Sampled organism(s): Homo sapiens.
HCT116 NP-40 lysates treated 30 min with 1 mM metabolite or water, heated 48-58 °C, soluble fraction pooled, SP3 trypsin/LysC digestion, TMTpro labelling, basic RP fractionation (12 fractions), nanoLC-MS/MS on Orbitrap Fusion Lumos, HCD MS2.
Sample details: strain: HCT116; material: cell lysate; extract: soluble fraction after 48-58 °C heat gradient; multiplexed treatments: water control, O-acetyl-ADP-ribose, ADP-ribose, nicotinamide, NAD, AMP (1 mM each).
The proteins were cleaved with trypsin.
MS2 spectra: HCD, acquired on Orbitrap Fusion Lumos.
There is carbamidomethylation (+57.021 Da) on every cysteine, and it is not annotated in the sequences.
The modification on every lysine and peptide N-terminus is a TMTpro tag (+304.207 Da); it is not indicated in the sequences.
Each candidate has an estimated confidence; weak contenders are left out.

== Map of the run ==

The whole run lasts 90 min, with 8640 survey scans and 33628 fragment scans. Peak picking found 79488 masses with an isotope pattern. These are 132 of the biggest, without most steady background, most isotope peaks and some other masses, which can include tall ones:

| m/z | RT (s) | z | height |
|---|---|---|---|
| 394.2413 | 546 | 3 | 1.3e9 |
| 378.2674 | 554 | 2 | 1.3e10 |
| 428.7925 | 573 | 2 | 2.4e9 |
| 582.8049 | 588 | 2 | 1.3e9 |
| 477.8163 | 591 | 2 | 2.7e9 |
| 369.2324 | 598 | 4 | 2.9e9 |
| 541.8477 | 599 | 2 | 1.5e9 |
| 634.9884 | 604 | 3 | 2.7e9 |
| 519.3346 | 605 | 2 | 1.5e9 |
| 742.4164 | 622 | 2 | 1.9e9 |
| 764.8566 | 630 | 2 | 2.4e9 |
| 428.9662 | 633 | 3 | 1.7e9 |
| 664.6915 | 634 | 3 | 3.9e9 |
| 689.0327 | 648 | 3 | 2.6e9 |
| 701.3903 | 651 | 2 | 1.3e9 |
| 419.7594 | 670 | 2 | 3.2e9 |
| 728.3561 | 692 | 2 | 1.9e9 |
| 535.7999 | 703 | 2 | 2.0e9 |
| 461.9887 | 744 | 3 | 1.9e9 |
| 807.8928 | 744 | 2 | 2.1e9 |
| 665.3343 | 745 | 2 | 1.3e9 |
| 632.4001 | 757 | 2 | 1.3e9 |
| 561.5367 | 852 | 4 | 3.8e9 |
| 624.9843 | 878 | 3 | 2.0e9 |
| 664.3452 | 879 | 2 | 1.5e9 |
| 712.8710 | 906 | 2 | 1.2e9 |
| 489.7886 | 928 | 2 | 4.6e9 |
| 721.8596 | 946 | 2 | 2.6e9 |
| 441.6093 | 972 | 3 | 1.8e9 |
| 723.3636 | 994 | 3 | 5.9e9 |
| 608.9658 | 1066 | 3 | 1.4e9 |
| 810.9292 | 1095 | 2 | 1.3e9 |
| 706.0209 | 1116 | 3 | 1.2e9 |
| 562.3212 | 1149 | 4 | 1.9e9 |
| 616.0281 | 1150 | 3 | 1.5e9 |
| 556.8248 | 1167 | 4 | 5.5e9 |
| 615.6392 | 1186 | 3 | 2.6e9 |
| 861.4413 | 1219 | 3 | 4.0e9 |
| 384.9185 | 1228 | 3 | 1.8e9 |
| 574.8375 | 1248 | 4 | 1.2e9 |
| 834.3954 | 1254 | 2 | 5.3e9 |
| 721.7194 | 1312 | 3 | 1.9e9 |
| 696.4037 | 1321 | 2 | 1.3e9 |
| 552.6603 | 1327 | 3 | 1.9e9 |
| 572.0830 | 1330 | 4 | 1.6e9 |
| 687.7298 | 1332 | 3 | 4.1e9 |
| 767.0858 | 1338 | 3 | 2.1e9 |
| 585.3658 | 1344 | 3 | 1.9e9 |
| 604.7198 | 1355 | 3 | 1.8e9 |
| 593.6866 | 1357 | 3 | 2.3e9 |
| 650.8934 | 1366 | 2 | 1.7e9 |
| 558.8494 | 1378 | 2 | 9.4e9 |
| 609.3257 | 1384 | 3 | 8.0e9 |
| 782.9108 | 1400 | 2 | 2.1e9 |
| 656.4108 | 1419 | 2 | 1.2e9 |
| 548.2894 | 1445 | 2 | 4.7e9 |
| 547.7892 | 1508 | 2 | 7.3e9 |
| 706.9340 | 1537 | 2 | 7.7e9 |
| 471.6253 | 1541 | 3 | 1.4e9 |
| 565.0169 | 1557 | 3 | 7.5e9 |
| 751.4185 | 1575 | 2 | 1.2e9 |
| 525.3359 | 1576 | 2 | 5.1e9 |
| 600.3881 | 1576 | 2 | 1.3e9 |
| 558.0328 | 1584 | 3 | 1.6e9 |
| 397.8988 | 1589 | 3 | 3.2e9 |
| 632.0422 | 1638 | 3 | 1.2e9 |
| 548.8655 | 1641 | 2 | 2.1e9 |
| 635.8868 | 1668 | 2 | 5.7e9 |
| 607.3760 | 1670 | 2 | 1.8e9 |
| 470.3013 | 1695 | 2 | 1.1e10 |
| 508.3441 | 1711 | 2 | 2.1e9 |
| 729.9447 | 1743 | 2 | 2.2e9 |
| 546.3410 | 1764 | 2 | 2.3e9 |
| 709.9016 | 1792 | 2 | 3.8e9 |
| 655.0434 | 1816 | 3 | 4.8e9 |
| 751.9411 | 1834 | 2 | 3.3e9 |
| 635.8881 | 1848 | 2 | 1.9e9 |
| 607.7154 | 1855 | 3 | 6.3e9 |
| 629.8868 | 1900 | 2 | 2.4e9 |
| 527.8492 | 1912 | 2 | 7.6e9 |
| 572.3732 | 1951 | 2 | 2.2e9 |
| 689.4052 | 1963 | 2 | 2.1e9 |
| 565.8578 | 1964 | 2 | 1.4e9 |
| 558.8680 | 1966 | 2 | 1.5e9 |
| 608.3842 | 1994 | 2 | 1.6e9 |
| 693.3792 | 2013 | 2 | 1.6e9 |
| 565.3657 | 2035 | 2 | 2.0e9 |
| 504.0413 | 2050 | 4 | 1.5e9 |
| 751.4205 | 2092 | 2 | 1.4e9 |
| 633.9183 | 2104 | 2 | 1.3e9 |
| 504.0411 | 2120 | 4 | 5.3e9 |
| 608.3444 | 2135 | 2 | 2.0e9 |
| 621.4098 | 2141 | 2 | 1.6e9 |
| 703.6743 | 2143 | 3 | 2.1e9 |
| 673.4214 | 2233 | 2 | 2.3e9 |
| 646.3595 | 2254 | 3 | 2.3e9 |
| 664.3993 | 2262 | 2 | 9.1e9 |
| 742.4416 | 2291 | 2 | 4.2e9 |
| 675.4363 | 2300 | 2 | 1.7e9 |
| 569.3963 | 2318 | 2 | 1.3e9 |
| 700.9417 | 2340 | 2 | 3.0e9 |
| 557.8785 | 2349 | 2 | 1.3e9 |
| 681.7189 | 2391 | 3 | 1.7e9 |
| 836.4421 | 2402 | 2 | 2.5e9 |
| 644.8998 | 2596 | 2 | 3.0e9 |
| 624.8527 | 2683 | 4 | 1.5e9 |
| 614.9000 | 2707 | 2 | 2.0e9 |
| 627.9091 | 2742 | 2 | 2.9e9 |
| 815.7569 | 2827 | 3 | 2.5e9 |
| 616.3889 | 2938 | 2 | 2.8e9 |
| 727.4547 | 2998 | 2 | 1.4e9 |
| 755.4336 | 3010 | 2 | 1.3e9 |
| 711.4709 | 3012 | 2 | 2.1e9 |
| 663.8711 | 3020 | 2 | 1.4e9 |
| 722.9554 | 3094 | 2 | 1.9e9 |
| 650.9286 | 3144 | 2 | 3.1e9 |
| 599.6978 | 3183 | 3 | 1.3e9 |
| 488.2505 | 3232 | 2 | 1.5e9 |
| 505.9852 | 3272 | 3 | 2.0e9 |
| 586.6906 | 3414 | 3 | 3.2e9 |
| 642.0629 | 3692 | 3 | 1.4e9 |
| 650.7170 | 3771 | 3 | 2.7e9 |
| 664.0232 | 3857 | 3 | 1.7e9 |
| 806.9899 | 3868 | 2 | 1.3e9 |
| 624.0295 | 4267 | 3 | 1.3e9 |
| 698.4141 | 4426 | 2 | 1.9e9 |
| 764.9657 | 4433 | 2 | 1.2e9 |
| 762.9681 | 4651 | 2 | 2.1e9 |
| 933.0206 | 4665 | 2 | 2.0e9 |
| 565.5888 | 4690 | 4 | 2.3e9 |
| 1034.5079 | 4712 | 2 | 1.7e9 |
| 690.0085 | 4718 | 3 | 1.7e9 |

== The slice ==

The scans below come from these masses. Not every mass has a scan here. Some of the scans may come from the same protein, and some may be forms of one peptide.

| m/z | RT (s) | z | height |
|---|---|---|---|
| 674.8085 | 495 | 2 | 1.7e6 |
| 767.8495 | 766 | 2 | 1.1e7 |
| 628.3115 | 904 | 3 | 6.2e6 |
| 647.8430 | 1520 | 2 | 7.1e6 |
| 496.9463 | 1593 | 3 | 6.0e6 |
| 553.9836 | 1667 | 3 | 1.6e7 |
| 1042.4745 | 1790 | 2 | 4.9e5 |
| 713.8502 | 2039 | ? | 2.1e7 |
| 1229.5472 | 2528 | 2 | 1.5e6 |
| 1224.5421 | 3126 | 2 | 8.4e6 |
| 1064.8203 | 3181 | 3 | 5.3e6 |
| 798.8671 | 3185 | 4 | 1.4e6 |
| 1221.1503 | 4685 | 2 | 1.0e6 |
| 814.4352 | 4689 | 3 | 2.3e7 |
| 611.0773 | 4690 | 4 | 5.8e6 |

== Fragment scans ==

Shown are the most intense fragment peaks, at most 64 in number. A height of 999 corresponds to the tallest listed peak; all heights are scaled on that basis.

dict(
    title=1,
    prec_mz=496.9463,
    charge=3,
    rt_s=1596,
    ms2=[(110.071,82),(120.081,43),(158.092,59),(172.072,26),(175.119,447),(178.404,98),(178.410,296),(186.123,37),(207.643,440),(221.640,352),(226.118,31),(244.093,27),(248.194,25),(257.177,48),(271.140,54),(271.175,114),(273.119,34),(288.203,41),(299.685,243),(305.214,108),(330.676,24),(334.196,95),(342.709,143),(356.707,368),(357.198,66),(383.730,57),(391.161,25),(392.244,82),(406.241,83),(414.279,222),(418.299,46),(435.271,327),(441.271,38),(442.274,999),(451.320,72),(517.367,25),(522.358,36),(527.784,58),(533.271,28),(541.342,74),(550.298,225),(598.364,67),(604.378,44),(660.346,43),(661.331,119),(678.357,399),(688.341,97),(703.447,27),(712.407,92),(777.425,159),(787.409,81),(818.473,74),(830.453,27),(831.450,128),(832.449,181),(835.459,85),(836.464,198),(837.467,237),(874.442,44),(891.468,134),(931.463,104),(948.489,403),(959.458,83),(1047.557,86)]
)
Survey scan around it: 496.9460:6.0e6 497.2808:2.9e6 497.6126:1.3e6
Best hit: HVGNVQDFLR 0.99
From: NudC domain-containing protein 3 (NUDCD3, Q8IVD9)
Fragment ions:
| m/z | ion |
|---|---|
| 110.071 | H immonium |
| 120.081 | F immonium |
| 158.092 | y1-NH3 |
| 172.072 | internal-GN |
| 175.119 | y1 |
| 221.640 | b1++ |
| 244.093 | internal-QD |
| 271.140 | internal-VGN |
| 271.175 | b2++ |
| 288.203 | y2 |
| 299.685 | b3++ |
| 305.214 | tag ion |
| 330.676 | y5-H2O++ |
| 356.707 | b4++ |
| 391.161 | internal-QDF |
| 406.241 | b5++ |
| 414.279 | a1 |
| 435.271 | y3 |
| 442.274 | b1 |
| 527.784 | b7++ |
| 533.271 | y4-NH3 |
| 541.342 | b2 |
| 550.298 | y4 |
| 598.364 | b3 |
| 660.346 | y5-H2O |
| 661.331 | y5-NH3 |
| 678.357 | y5 |
| 712.407 | b4 |
| 777.425 | y6 |
| 874.442 | y7-NH3 |
| 891.468 | y7 |
| 931.463 | y8-NH3 |
| 948.489 | y8 |
| 1047.557 | y9 |

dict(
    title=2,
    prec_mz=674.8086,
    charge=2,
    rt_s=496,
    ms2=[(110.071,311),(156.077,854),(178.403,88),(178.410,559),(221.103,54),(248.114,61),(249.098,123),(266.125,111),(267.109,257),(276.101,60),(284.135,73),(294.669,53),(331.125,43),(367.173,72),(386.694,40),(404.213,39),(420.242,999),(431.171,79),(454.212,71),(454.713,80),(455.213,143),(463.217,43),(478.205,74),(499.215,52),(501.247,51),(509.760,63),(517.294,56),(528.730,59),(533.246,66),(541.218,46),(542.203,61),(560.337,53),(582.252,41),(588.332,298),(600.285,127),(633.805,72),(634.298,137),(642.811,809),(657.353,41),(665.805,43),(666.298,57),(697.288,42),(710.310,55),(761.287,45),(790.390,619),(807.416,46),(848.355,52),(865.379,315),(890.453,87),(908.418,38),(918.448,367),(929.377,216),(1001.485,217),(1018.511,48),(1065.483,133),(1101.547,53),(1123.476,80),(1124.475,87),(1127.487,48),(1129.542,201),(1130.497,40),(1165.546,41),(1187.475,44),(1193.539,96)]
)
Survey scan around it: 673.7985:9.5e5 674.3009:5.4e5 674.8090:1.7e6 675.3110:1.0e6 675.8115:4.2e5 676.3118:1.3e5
Best hit: DPASDQM[Oxidation]QH 0.99
From: Catalase (CAT, P04040)
Fragment ions:
| m/z | ion |
|---|---|
| 110.071 | H immonium |
| 156.077 | y1 |
| 266.125 | y2-H2O |
| 267.109 | y2-NH3 |
| 276.101 | internal-QM[Oxidation] |
| 284.135 | y2 |
| 331.125 | internal-SDQ |
| 367.173 | y3-CH4SO |
| 420.242 | b1 |
| 431.171 | y3 |
| 499.215 | internal-PASDQ |
| 517.294 | b2 |
| 541.218 | y4-H2O |
| 542.203 | y4-NH3 |
| 560.337 | a3 |
| 588.332 | b3 |
| 642.811 | precursor-CH4SO++ |
| 657.353 | b4-H2O |
| 665.805 | precursor-H2O++ |
| 666.298 | precursor-NH3++ |
| 697.288 | y6-CH4SO |
| 761.287 | y6 |
| 790.390 | b5 |
| 865.379 | y8-CH4SO |
| 890.453 | a6 |
| 918.448 | b6 |
| 929.377 | y8 |
| 1001.485 | b7-CH4SO |
| 1065.483 | b7 |
| 1129.542 | b8-CH4SO |
| 1165.546 | a8 |
| 1193.539 | b8 |

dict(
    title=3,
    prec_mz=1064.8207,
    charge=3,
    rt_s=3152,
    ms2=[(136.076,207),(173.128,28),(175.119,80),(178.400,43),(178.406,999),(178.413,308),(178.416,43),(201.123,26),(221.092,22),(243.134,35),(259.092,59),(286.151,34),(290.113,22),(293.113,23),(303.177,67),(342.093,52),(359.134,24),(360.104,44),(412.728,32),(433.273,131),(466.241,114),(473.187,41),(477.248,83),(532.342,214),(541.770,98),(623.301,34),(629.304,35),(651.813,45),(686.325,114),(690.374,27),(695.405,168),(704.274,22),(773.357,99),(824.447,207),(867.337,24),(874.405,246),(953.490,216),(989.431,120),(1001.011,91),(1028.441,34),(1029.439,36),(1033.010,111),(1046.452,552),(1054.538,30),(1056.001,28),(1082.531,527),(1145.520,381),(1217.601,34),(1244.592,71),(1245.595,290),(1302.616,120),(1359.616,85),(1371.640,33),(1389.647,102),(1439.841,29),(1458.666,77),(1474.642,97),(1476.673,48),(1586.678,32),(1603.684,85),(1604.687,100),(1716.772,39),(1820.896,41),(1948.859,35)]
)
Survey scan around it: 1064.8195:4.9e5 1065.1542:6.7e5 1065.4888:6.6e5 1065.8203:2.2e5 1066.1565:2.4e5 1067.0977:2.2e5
Best hit: QVYEEEYGSSLEDDVVGDTSGYYQR 0.99
From: Annexin A5 (ANXA5, P08758)
Fragment ions:
| m/z | ion |
|---|---|
| 136.076 | Y immonium |
| 173.128 | internal-SL-CO |
| 175.119 | y1 |
| 201.123 | internal-SL |
| 221.092 | internal-YG |
| 243.134 | internal-LE |
| 259.092 | internal-EE |
| 286.151 | y2-NH3 |
| 293.113 | internal-YE |
| 303.177 | y2 |
| 342.093 | internal-EDD-H2O |
| 360.104 | internal-EDD |
| 433.273 | b1 |
| 466.241 | y3 |
| 473.187 | internal-LEDD |
| 532.342 | b2 |
| 629.304 | y4 |
| 686.325 | y5 |
| 695.405 | b3 |
| 773.357 | y6 |
| 824.447 | b4 |
| 874.405 | y7 |
| 953.490 | b5 |
| 989.431 | y8 |
| 1028.441 | y9-H2O |
| 1029.439 | y9-H2O iso1 |
| 1046.452 | y9 |
| 1054.538 | a6 |
| 1082.531 | b6 |
| 1145.520 | y10 |
| 1217.601 | a7 |
| 1244.592 | y11 |
| 1245.595 | b7 |
| 1302.616 | b8 |
| 1359.616 | y12 |
| 1371.640 | b9-H2O |
| 1389.647 | b9 |
| 1458.666 | b10-H2O |
| 1474.642 | y13 |
| 1476.673 | b10 |
| 1603.684 | y14 |
| 1604.687 | y14 iso1 |
| 1716.772 | y15 |
| 1948.859 | b14 |

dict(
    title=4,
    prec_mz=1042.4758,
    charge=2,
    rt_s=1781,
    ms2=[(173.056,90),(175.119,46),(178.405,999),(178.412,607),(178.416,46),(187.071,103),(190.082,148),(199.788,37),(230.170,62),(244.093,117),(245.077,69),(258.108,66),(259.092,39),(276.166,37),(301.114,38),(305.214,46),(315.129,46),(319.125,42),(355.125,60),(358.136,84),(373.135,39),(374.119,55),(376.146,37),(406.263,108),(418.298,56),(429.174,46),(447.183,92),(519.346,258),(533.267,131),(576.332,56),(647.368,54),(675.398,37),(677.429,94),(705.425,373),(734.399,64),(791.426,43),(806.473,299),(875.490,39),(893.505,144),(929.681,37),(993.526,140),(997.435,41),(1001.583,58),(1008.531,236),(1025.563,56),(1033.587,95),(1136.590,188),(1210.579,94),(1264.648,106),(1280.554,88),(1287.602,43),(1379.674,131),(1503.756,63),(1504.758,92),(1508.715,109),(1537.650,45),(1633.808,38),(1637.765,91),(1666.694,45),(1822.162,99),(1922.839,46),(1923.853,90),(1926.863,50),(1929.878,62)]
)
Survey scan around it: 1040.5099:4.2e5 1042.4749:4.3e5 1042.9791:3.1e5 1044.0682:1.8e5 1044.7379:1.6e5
Best hit: TLWTSDQQDEEAGEGN 0.99
From: 14-3-3 protein eta (YWHAH, Q04917)
Fragment ions:
| m/z | ion |
|---|---|
| 173.056 | y2-NH3 |
| 190.082 | y2 |
| 244.093 | internal-GEG |
| 258.108 | internal-EAG |
| 301.114 | y3-H2O |
| 305.214 | tag ion |
| 315.129 | internal-AGEG |
| 319.125 | y3 |
| 355.125 | internal-QDE-H2O |
| 358.136 | y4-H2O |
| 373.135 | internal-QDE |
| 374.119 | internal-DEE |
| 376.146 | y4 |
| 406.263 | b1 |
| 429.174 | y5-H2O |
| 447.183 | y5 |
| 519.346 | b2 |
| 677.429 | a3 |
| 705.425 | b3 |
| 806.473 | b4 |
| 875.490 | b5-H2O |
| 893.505 | b5 |
| 1008.531 | b6 |
| 1136.590 | b7 |
| 1264.648 | b8 |
| 1379.674 | b9 |
| 1508.715 | b10 |
| 1637.765 | b11 |

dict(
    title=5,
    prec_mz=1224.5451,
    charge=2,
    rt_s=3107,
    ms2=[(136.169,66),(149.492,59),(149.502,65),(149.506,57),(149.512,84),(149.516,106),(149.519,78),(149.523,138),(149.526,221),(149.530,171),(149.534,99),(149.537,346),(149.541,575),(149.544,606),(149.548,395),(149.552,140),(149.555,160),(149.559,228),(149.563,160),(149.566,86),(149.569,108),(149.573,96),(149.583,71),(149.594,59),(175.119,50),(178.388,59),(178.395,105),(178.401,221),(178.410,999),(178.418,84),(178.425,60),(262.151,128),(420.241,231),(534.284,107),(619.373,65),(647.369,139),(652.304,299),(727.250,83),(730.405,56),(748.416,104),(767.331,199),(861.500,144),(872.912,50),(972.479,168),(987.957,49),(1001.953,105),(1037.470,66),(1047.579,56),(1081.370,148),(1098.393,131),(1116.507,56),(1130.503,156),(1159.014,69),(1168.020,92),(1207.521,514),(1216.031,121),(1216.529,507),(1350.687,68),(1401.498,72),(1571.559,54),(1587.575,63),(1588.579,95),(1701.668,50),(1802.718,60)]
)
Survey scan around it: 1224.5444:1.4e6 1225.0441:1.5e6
Best hit: DNLTLWTSDQQDEEAGEGN + a sodium ion in place of a proton (+21.982 Da) (site open) 0.40
From: 14-3-3 protein eta (YWHAH, Q04917), if the peptide is right
Fragment ions:
| m/z | ion |
|---|---|
| 420.241 | b1 |
| 534.284 | b2 |
| 619.373 | a3 |
| 647.369 | b3 |
| 727.250 | y7 |
| 730.405 | b4-H2O |
| 748.416 | b4 |
| 861.500 | b5 |
| 1047.579 | b6 |
| 1081.370 | y10-NH3 |
| 1098.393 | y10 |
| 1216.031 | precursor-NH3++ |
| 1350.687 | b9 |
| 1401.498 | y13 |
| 1587.575 | y14 |
| 1588.579 | y14 iso1 |

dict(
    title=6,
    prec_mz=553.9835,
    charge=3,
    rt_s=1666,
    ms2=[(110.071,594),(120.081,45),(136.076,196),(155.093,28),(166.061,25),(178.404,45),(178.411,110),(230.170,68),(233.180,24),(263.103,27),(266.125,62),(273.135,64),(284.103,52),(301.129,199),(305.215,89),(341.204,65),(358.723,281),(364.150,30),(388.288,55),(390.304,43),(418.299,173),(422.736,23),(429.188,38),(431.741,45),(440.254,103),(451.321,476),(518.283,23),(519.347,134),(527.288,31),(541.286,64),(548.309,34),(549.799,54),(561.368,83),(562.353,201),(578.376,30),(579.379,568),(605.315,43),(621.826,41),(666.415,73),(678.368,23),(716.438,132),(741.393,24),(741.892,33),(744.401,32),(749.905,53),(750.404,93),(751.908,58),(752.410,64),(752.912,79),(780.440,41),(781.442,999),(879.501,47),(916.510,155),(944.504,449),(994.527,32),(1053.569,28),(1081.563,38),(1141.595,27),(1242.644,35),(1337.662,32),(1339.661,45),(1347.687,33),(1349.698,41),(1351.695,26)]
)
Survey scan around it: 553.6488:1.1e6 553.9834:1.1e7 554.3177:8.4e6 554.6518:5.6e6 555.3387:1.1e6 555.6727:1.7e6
Best hit: LTFDYHQK 0.99
From: NudC domain-containing protein 3 (NUDCD3, Q8IVD9)
Fragment ions:
| m/z | ion |
|---|---|
| 110.071 | H immonium |
| 120.081 | F immonium |
| 136.076 | Y immonium |
| 263.103 | internal-FD |
| 266.125 | internal-HQ |
| 273.135 | internal-YH-CO |
| 301.129 | internal-YH |
| 305.215 | tag ion |
| 358.723 | y3++ |
| 364.150 | internal-TFD |
| 390.304 | a1 |
| 418.299 | b1 |
| 429.188 | internal-YHQ |
| 431.741 | y4-NH3++ |
| 440.254 | y4++ |
| 451.321 | y1 |
| 519.347 | b2 |
| 541.286 | b6++ |
| 548.309 | precursor-NH3+++ |
| 561.368 | y2-H2O |
| 562.353 | y2-NH3 |
| 579.379 | y2 |
| 605.315 | b7++ |
| 621.826 | y7++ |
| 666.415 | b3 |
| 716.438 | y3 |
| 781.442 | b4 |
| 879.501 | y4 |
| 916.510 | a5 |
| 944.504 | b5 |
| 994.527 | y5 |
| 1053.569 | a6 |
| 1081.563 | b6 |
| 1141.595 | y6 |
| 1242.644 | y7 |

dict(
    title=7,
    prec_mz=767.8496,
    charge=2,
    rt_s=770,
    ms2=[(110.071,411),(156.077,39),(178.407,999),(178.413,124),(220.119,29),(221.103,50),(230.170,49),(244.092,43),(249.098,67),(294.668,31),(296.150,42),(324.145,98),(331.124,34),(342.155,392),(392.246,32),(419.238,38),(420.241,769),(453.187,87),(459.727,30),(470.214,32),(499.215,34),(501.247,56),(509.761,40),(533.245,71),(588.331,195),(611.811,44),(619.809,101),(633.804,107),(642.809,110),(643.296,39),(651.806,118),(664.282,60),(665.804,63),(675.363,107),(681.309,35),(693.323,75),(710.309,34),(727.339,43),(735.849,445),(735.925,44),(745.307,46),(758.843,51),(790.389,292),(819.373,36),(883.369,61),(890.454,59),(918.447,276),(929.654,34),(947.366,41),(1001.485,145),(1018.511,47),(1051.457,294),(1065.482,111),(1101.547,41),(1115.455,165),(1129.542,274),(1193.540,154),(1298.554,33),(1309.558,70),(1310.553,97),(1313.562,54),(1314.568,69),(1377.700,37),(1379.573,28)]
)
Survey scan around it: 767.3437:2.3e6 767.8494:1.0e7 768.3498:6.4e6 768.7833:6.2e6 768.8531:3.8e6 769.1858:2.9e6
Relative to scan 2, the neutral mass is about 186.08 Da heavier. Recurring here: that scan's b1, b3, b5, b6, b7 and b8. Moved by the same mass: scan 2's y1 to 342.155 (y2 here), y2 to 470.214 (y3 here), y6 to 947.366 (y7 here), y8 to 1115.455 (y9 here).
Best hit: DPASDQM[Oxidation]QHW 0.99
From: Catalase (CAT, P04040)
Fragment ions:
| m/z | ion |
|---|---|
| 110.071 | H immonium |
| 244.092 | internal-DQ |
| 324.145 | y2-H2O |
| 331.124 | internal-SDQ |
| 342.155 | y2 |
| 392.246 | a1 |
| 420.241 | b1 |
| 453.187 | y3-NH3 |
| 470.214 | y3 |
| 499.215 | internal-PASDQ |
| 588.331 | b3 |
| 665.804 | b9++ |
| 675.363 | b4 |
| 681.309 | y5-CH4SO |
| 735.849 | precursor-CH4SO++ |
| 745.307 | y5 |
| 758.843 | precursor-H2O++ |
| 790.389 | b5 |
| 883.369 | y7-CH4SO |
| 890.454 | a6 |
| 918.447 | b6 |
| 947.366 | y7 |
| 1001.485 | b7-CH4SO |
| 1051.457 | y9-CH4SO |
| 1065.482 | b7 |
| 1115.455 | y9 |
| 1129.542 | b8-CH4SO |
| 1193.540 | b8 |
| 1313.562 | b9-NH3 |
| 1314.568 | b9-NH3 iso1 |

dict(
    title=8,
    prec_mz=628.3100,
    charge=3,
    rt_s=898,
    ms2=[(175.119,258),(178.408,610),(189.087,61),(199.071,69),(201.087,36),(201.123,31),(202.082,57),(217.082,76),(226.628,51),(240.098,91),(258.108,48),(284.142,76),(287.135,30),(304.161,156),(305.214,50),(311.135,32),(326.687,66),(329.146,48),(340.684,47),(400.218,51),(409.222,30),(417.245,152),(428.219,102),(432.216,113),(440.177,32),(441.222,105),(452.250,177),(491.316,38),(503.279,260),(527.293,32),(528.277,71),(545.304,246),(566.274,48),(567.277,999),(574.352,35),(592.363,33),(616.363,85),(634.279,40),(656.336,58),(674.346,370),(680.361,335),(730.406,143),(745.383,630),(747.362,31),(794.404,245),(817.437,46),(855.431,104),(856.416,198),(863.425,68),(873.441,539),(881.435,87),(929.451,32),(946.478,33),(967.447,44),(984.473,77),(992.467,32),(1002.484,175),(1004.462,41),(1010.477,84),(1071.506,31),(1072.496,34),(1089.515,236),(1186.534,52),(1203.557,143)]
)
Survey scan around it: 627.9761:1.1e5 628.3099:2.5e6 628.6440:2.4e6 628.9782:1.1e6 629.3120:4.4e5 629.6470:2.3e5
Best hit: M[Oxidation]DLNSEQAEQLER 0.99
From: Protein FAM98B (FAM98B, Q52LJ0)
Fragment ions:
| m/z | ion |
|---|---|
| 175.119 | y1 |
| 189.087 | internal-SE-CO |
| 199.071 | internal-SE-H2O |
| 201.087 | internal-AE |
| 202.082 | internal-NS |
| 217.082 | internal-SE |
| 240.098 | internal-EQ-H2O |
| 258.108 | internal-EQ |
| 287.135 | y2-NH3 |
| 304.161 | y2 |
| 305.214 | tag ion |
| 311.135 | internal-EQA-H2O |
| 329.146 | internal-EQA |
| 400.218 | y3-NH3 |
| 417.245 | y3 |
| 428.219 | y7-H2O++ |
| 452.250 | b1 |
| 503.279 | b2-CH4SO |
| 527.293 | y4-H2O |
| 528.277 | y4-NH3 |
| 545.304 | y4 |
| 567.277 | b2 |
| 616.363 | b3-CH4SO |
| 656.336 | y5-H2O |
| 674.346 | y5 |
| 680.361 | b3 |
| 730.406 | b4-CH4SO |
| 745.383 | y6 |
| 794.404 | b4 |
| 817.437 | b5-CH4SO |
| 855.431 | y7-H2O |
| 856.416 | y7-NH3 |
| 863.425 | b5-H2O |
| 873.441 | y7 |
| 881.435 | b5 |
| 946.478 | b6-CH4SO |
| 984.473 | y8-H2O |
| 992.467 | b6-H2O |
| 1002.484 | y8 |
| 1010.477 | b6 |
| 1071.506 | y9-H2O |
| 1072.496 | y9-NH3 |
| 1089.515 | y9 |
| 1186.534 | y10-NH3 |
| 1203.557 | y10 |

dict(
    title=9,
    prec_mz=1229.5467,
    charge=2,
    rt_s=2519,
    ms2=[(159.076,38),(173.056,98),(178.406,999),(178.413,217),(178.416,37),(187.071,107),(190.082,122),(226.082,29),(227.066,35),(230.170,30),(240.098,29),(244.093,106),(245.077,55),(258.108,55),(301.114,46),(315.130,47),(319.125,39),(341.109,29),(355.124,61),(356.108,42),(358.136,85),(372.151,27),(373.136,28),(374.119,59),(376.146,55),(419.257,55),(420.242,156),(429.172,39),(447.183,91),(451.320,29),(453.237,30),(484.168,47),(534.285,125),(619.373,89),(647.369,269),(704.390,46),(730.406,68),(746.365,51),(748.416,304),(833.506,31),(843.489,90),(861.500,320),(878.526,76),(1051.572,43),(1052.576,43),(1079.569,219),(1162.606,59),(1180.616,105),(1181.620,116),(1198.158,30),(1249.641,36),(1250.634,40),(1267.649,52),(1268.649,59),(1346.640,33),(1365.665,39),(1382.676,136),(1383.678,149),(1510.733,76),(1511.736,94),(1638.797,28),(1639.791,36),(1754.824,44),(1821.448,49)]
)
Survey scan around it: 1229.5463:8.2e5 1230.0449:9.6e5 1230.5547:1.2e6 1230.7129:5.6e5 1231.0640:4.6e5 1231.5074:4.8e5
Against scan 4, the neutral mass is about 374.14 Da heavier. Recurring here: that scan's y2, y3, y4 and y5. Shifted by that mass: scan 4's b3 to 1079.569 (b6 here), b4 to 1180.616 (b7 here), b5 to 1267.649 (b8 here), b6 to 1382.676 (b9 here), b7 to 1510.733 (b10 here).
Best hit: DNLTLW[Dioxidation]TSDQQDEEAGEGN 0.90
From: 14-3-3 protein eta (YWHAH, Q04917)
Fragment ions:
| m/z | ion |
|---|---|
| 159.076 | internal-GE-CO |
| 173.056 | y2-NH3 |
| 187.071 | internal-GE |
| 190.082 | y2 |
| 227.066 | internal-DE-H2O |
| 240.098 | internal-EAG-H2O |
| 244.093 | internal-DQ |
| 245.077 | internal-DE |
| 258.108 | internal-EAG |
| 301.114 | y3-H2O |
| 315.130 | internal-AGEG |
| 319.125 | y3 |
| 355.124 | internal-QDE-H2O |
| 356.108 | internal-DEE-H2O |
| 358.136 | y4-H2O |
| 372.151 | internal-DQQ |
| 373.136 | internal-QDE |
| 374.119 | internal-DEE |
| 376.146 | y4 |
| 420.242 | b1 |
| 429.172 | y5-H2O |
| 447.183 | y5 |
| 534.285 | b2 |
| 619.373 | a3 |
| 647.369 | b3 |
| 730.406 | b4-H2O |
| 748.416 | b4 |
| 833.506 | a5 |
| 843.489 | b5-H2O |
| 861.500 | b5 |
| 1051.572 | a6 |
| 1052.576 | a6 iso1 |
| 1079.569 | b6 |
| 1162.606 | b7-H2O |
| 1180.616 | b7 |
| 1181.620 | b7 iso1 |
| 1249.641 | b8-H2O |
| 1250.634 | b8-H2O iso1 |
| 1267.649 | b8 |
| 1268.649 | b8 iso1 |
| 1382.676 | b9 |
| 1383.678 | b9 iso1 |
| 1510.733 | b10 |
| 1511.736 | b10 iso1 |
| 1638.797 | b11 |
| 1639.791 | b11 iso1 |

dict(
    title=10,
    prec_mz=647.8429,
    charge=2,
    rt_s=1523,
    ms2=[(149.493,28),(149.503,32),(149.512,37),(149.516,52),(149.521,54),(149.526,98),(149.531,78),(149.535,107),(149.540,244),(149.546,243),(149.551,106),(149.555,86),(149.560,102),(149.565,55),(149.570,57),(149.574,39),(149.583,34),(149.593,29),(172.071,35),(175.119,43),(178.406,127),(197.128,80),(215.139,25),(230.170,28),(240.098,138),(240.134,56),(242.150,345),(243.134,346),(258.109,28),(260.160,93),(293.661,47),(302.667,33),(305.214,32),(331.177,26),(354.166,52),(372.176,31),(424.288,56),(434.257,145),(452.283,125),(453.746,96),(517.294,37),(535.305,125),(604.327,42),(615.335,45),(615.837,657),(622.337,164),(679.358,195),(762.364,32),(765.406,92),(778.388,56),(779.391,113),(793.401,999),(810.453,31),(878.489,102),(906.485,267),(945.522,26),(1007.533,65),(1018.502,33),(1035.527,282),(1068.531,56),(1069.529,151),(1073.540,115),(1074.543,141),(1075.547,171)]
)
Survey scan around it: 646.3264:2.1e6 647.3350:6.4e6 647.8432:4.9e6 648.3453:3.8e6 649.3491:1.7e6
Best hit: ETSGNLEQL 0.99
From: Annexin A5 (ANXA5, P08758)
Fragment ions:
| m/z | ion |
|---|---|
| 242.150 | y2-H2O |
| 243.134 | y2-NH3 |
| 260.160 | y2 |
| 305.214 | tag ion |
| 372.176 | y3-NH3 |
| 434.257 | b1 |
| 517.294 | b2-H2O |
| 535.305 | b2 |
| 604.327 | b3-H2O |
| 622.337 | b3 |
| 679.358 | b4 |
| 765.406 | a5 |
| 793.401 | b5 |
| 878.489 | a6 |
| 906.485 | b6 |
| 1007.533 | a7 |
| 1018.502 | b7-NH3 |
| 1035.527 | b7 |

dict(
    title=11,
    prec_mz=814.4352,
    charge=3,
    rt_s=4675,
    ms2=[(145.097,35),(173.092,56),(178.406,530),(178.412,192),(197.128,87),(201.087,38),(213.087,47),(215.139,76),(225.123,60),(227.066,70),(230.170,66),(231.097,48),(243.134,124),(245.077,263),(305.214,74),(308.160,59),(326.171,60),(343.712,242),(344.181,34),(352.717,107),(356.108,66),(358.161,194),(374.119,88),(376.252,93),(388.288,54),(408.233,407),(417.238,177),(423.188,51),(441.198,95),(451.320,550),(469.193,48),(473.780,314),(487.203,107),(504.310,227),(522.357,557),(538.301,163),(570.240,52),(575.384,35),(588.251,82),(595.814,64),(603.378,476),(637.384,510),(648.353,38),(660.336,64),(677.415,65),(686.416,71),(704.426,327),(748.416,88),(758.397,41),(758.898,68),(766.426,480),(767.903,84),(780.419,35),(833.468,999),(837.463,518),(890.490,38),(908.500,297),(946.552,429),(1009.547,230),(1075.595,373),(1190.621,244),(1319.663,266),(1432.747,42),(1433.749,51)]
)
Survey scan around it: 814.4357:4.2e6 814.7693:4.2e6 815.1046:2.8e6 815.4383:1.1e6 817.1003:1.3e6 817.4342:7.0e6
Best hit: AQVTELEDELTAAEDAK 0.99
From: Myosin-14 (MYH14, Q7Z406)
Fragment ions:
| m/z | ion |
|---|---|
| 145.097 | internal-TA-CO |
| 173.092 | internal-TA |
| 197.128 | internal-LT-H2O |
| 201.087 | internal-AE |
| 213.087 | internal-TE-H2O |
| 215.139 | internal-LT |
| 225.123 | internal-EL-H2O |
| 227.066 | internal-ED-H2O |
| 231.097 | internal-TE |
| 243.134 | internal-EL |
| 245.077 | internal-ED |
| 305.214 | tag ion |
| 326.171 | internal-TEL-H2O |
| 344.181 | internal-TEL |
| 356.108 | internal-EDE-H2O |
| 358.161 | internal-LED |
| 374.119 | internal-EDE |
| 376.252 | b1 |
| 451.320 | y1 |
| 487.203 | internal-ELED |
| 504.310 | b2 |
| 522.357 | y2 |
| 575.384 | a3 |
| 603.378 | b3 |
| 637.384 | y3 |
| 686.416 | b4-H2O |
| 704.426 | b4 |
| 748.416 | y4-H2O |
| 766.426 | y4 |
| 833.468 | b5 |
| 837.463 | y5 |
| 890.490 | y6-H2O |
| 908.500 | y6 |
| 946.552 | b6 |
| 1009.547 | y7 |
| 1075.595 | b7 |
| 1190.621 | b8 |
| 1319.663 | b9 |
| 1432.747 | b10 |
| 1433.749 | b10 iso1 |

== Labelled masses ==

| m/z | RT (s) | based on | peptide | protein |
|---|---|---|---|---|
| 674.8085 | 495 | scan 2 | DPASDQM[Oxidation]QH | CAT |
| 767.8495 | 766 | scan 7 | DPASDQM[Oxidation]QHW | CAT |
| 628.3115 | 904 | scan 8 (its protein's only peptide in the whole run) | M[Oxidation]DLNSEQAEQLER | FAM98B (rests on one peptide) |
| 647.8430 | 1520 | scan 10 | ETSGNLEQL | ANXA5 |
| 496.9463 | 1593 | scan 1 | HVGNVQDFLR | NUDCD3 |
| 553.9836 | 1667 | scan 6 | LTFDYHQK | NUDCD3 |
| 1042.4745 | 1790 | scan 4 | TLWTSDQQDEEAGEGN | YWHAH |
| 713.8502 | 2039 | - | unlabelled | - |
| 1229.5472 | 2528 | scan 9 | DNLTLW[Dioxidation]TSDQQDEEAGEGN | YWHAH |
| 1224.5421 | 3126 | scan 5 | DNLTLWTSDQQDEEAGEGN with a sodium ion in place of a proton (+21.982 Da) (unlocalised) (only a guess) | YWHAH, if the peptide is right |
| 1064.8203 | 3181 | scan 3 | QVYEEEYGSSLEDDVVGDTSGYYQR | ANXA5 |
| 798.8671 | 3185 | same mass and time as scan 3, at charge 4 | QVYEEEYGSSLEDDVVGDTSGYYQR | ANXA5 |
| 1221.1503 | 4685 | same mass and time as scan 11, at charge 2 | AQVTELEDELTAAEDAK | MYH14 |
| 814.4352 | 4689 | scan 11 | AQVTELEDELTAAEDAK | MYH14 |
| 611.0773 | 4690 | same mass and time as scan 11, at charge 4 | AQVTELEDELTAAEDAK | MYH14 |

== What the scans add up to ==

- Scans 1 and 6: 2 peptides of NudC domain-containing protein 3 (NUDCD3, Q8IVD9). These scans cover residues 19-28 and 308-315 of its 361 residues.
- Scans 2 and 7: 2 peptides of Catalase (CAT, P04040). These scans cover residues 6-15 of its 527 residues.
- Scans 3 and 10: 2 peptides of Annexin A5 (ANXA5, P08758). These scans cover residues 127-151 and 228-236 of its 320 residues.
- Scans 4 and 9: 2 peptides of 14-3-3 protein eta (YWHAH, Q04917). These scans cover residues 228-246 of its 246 residues. Scan 5 may belong here too.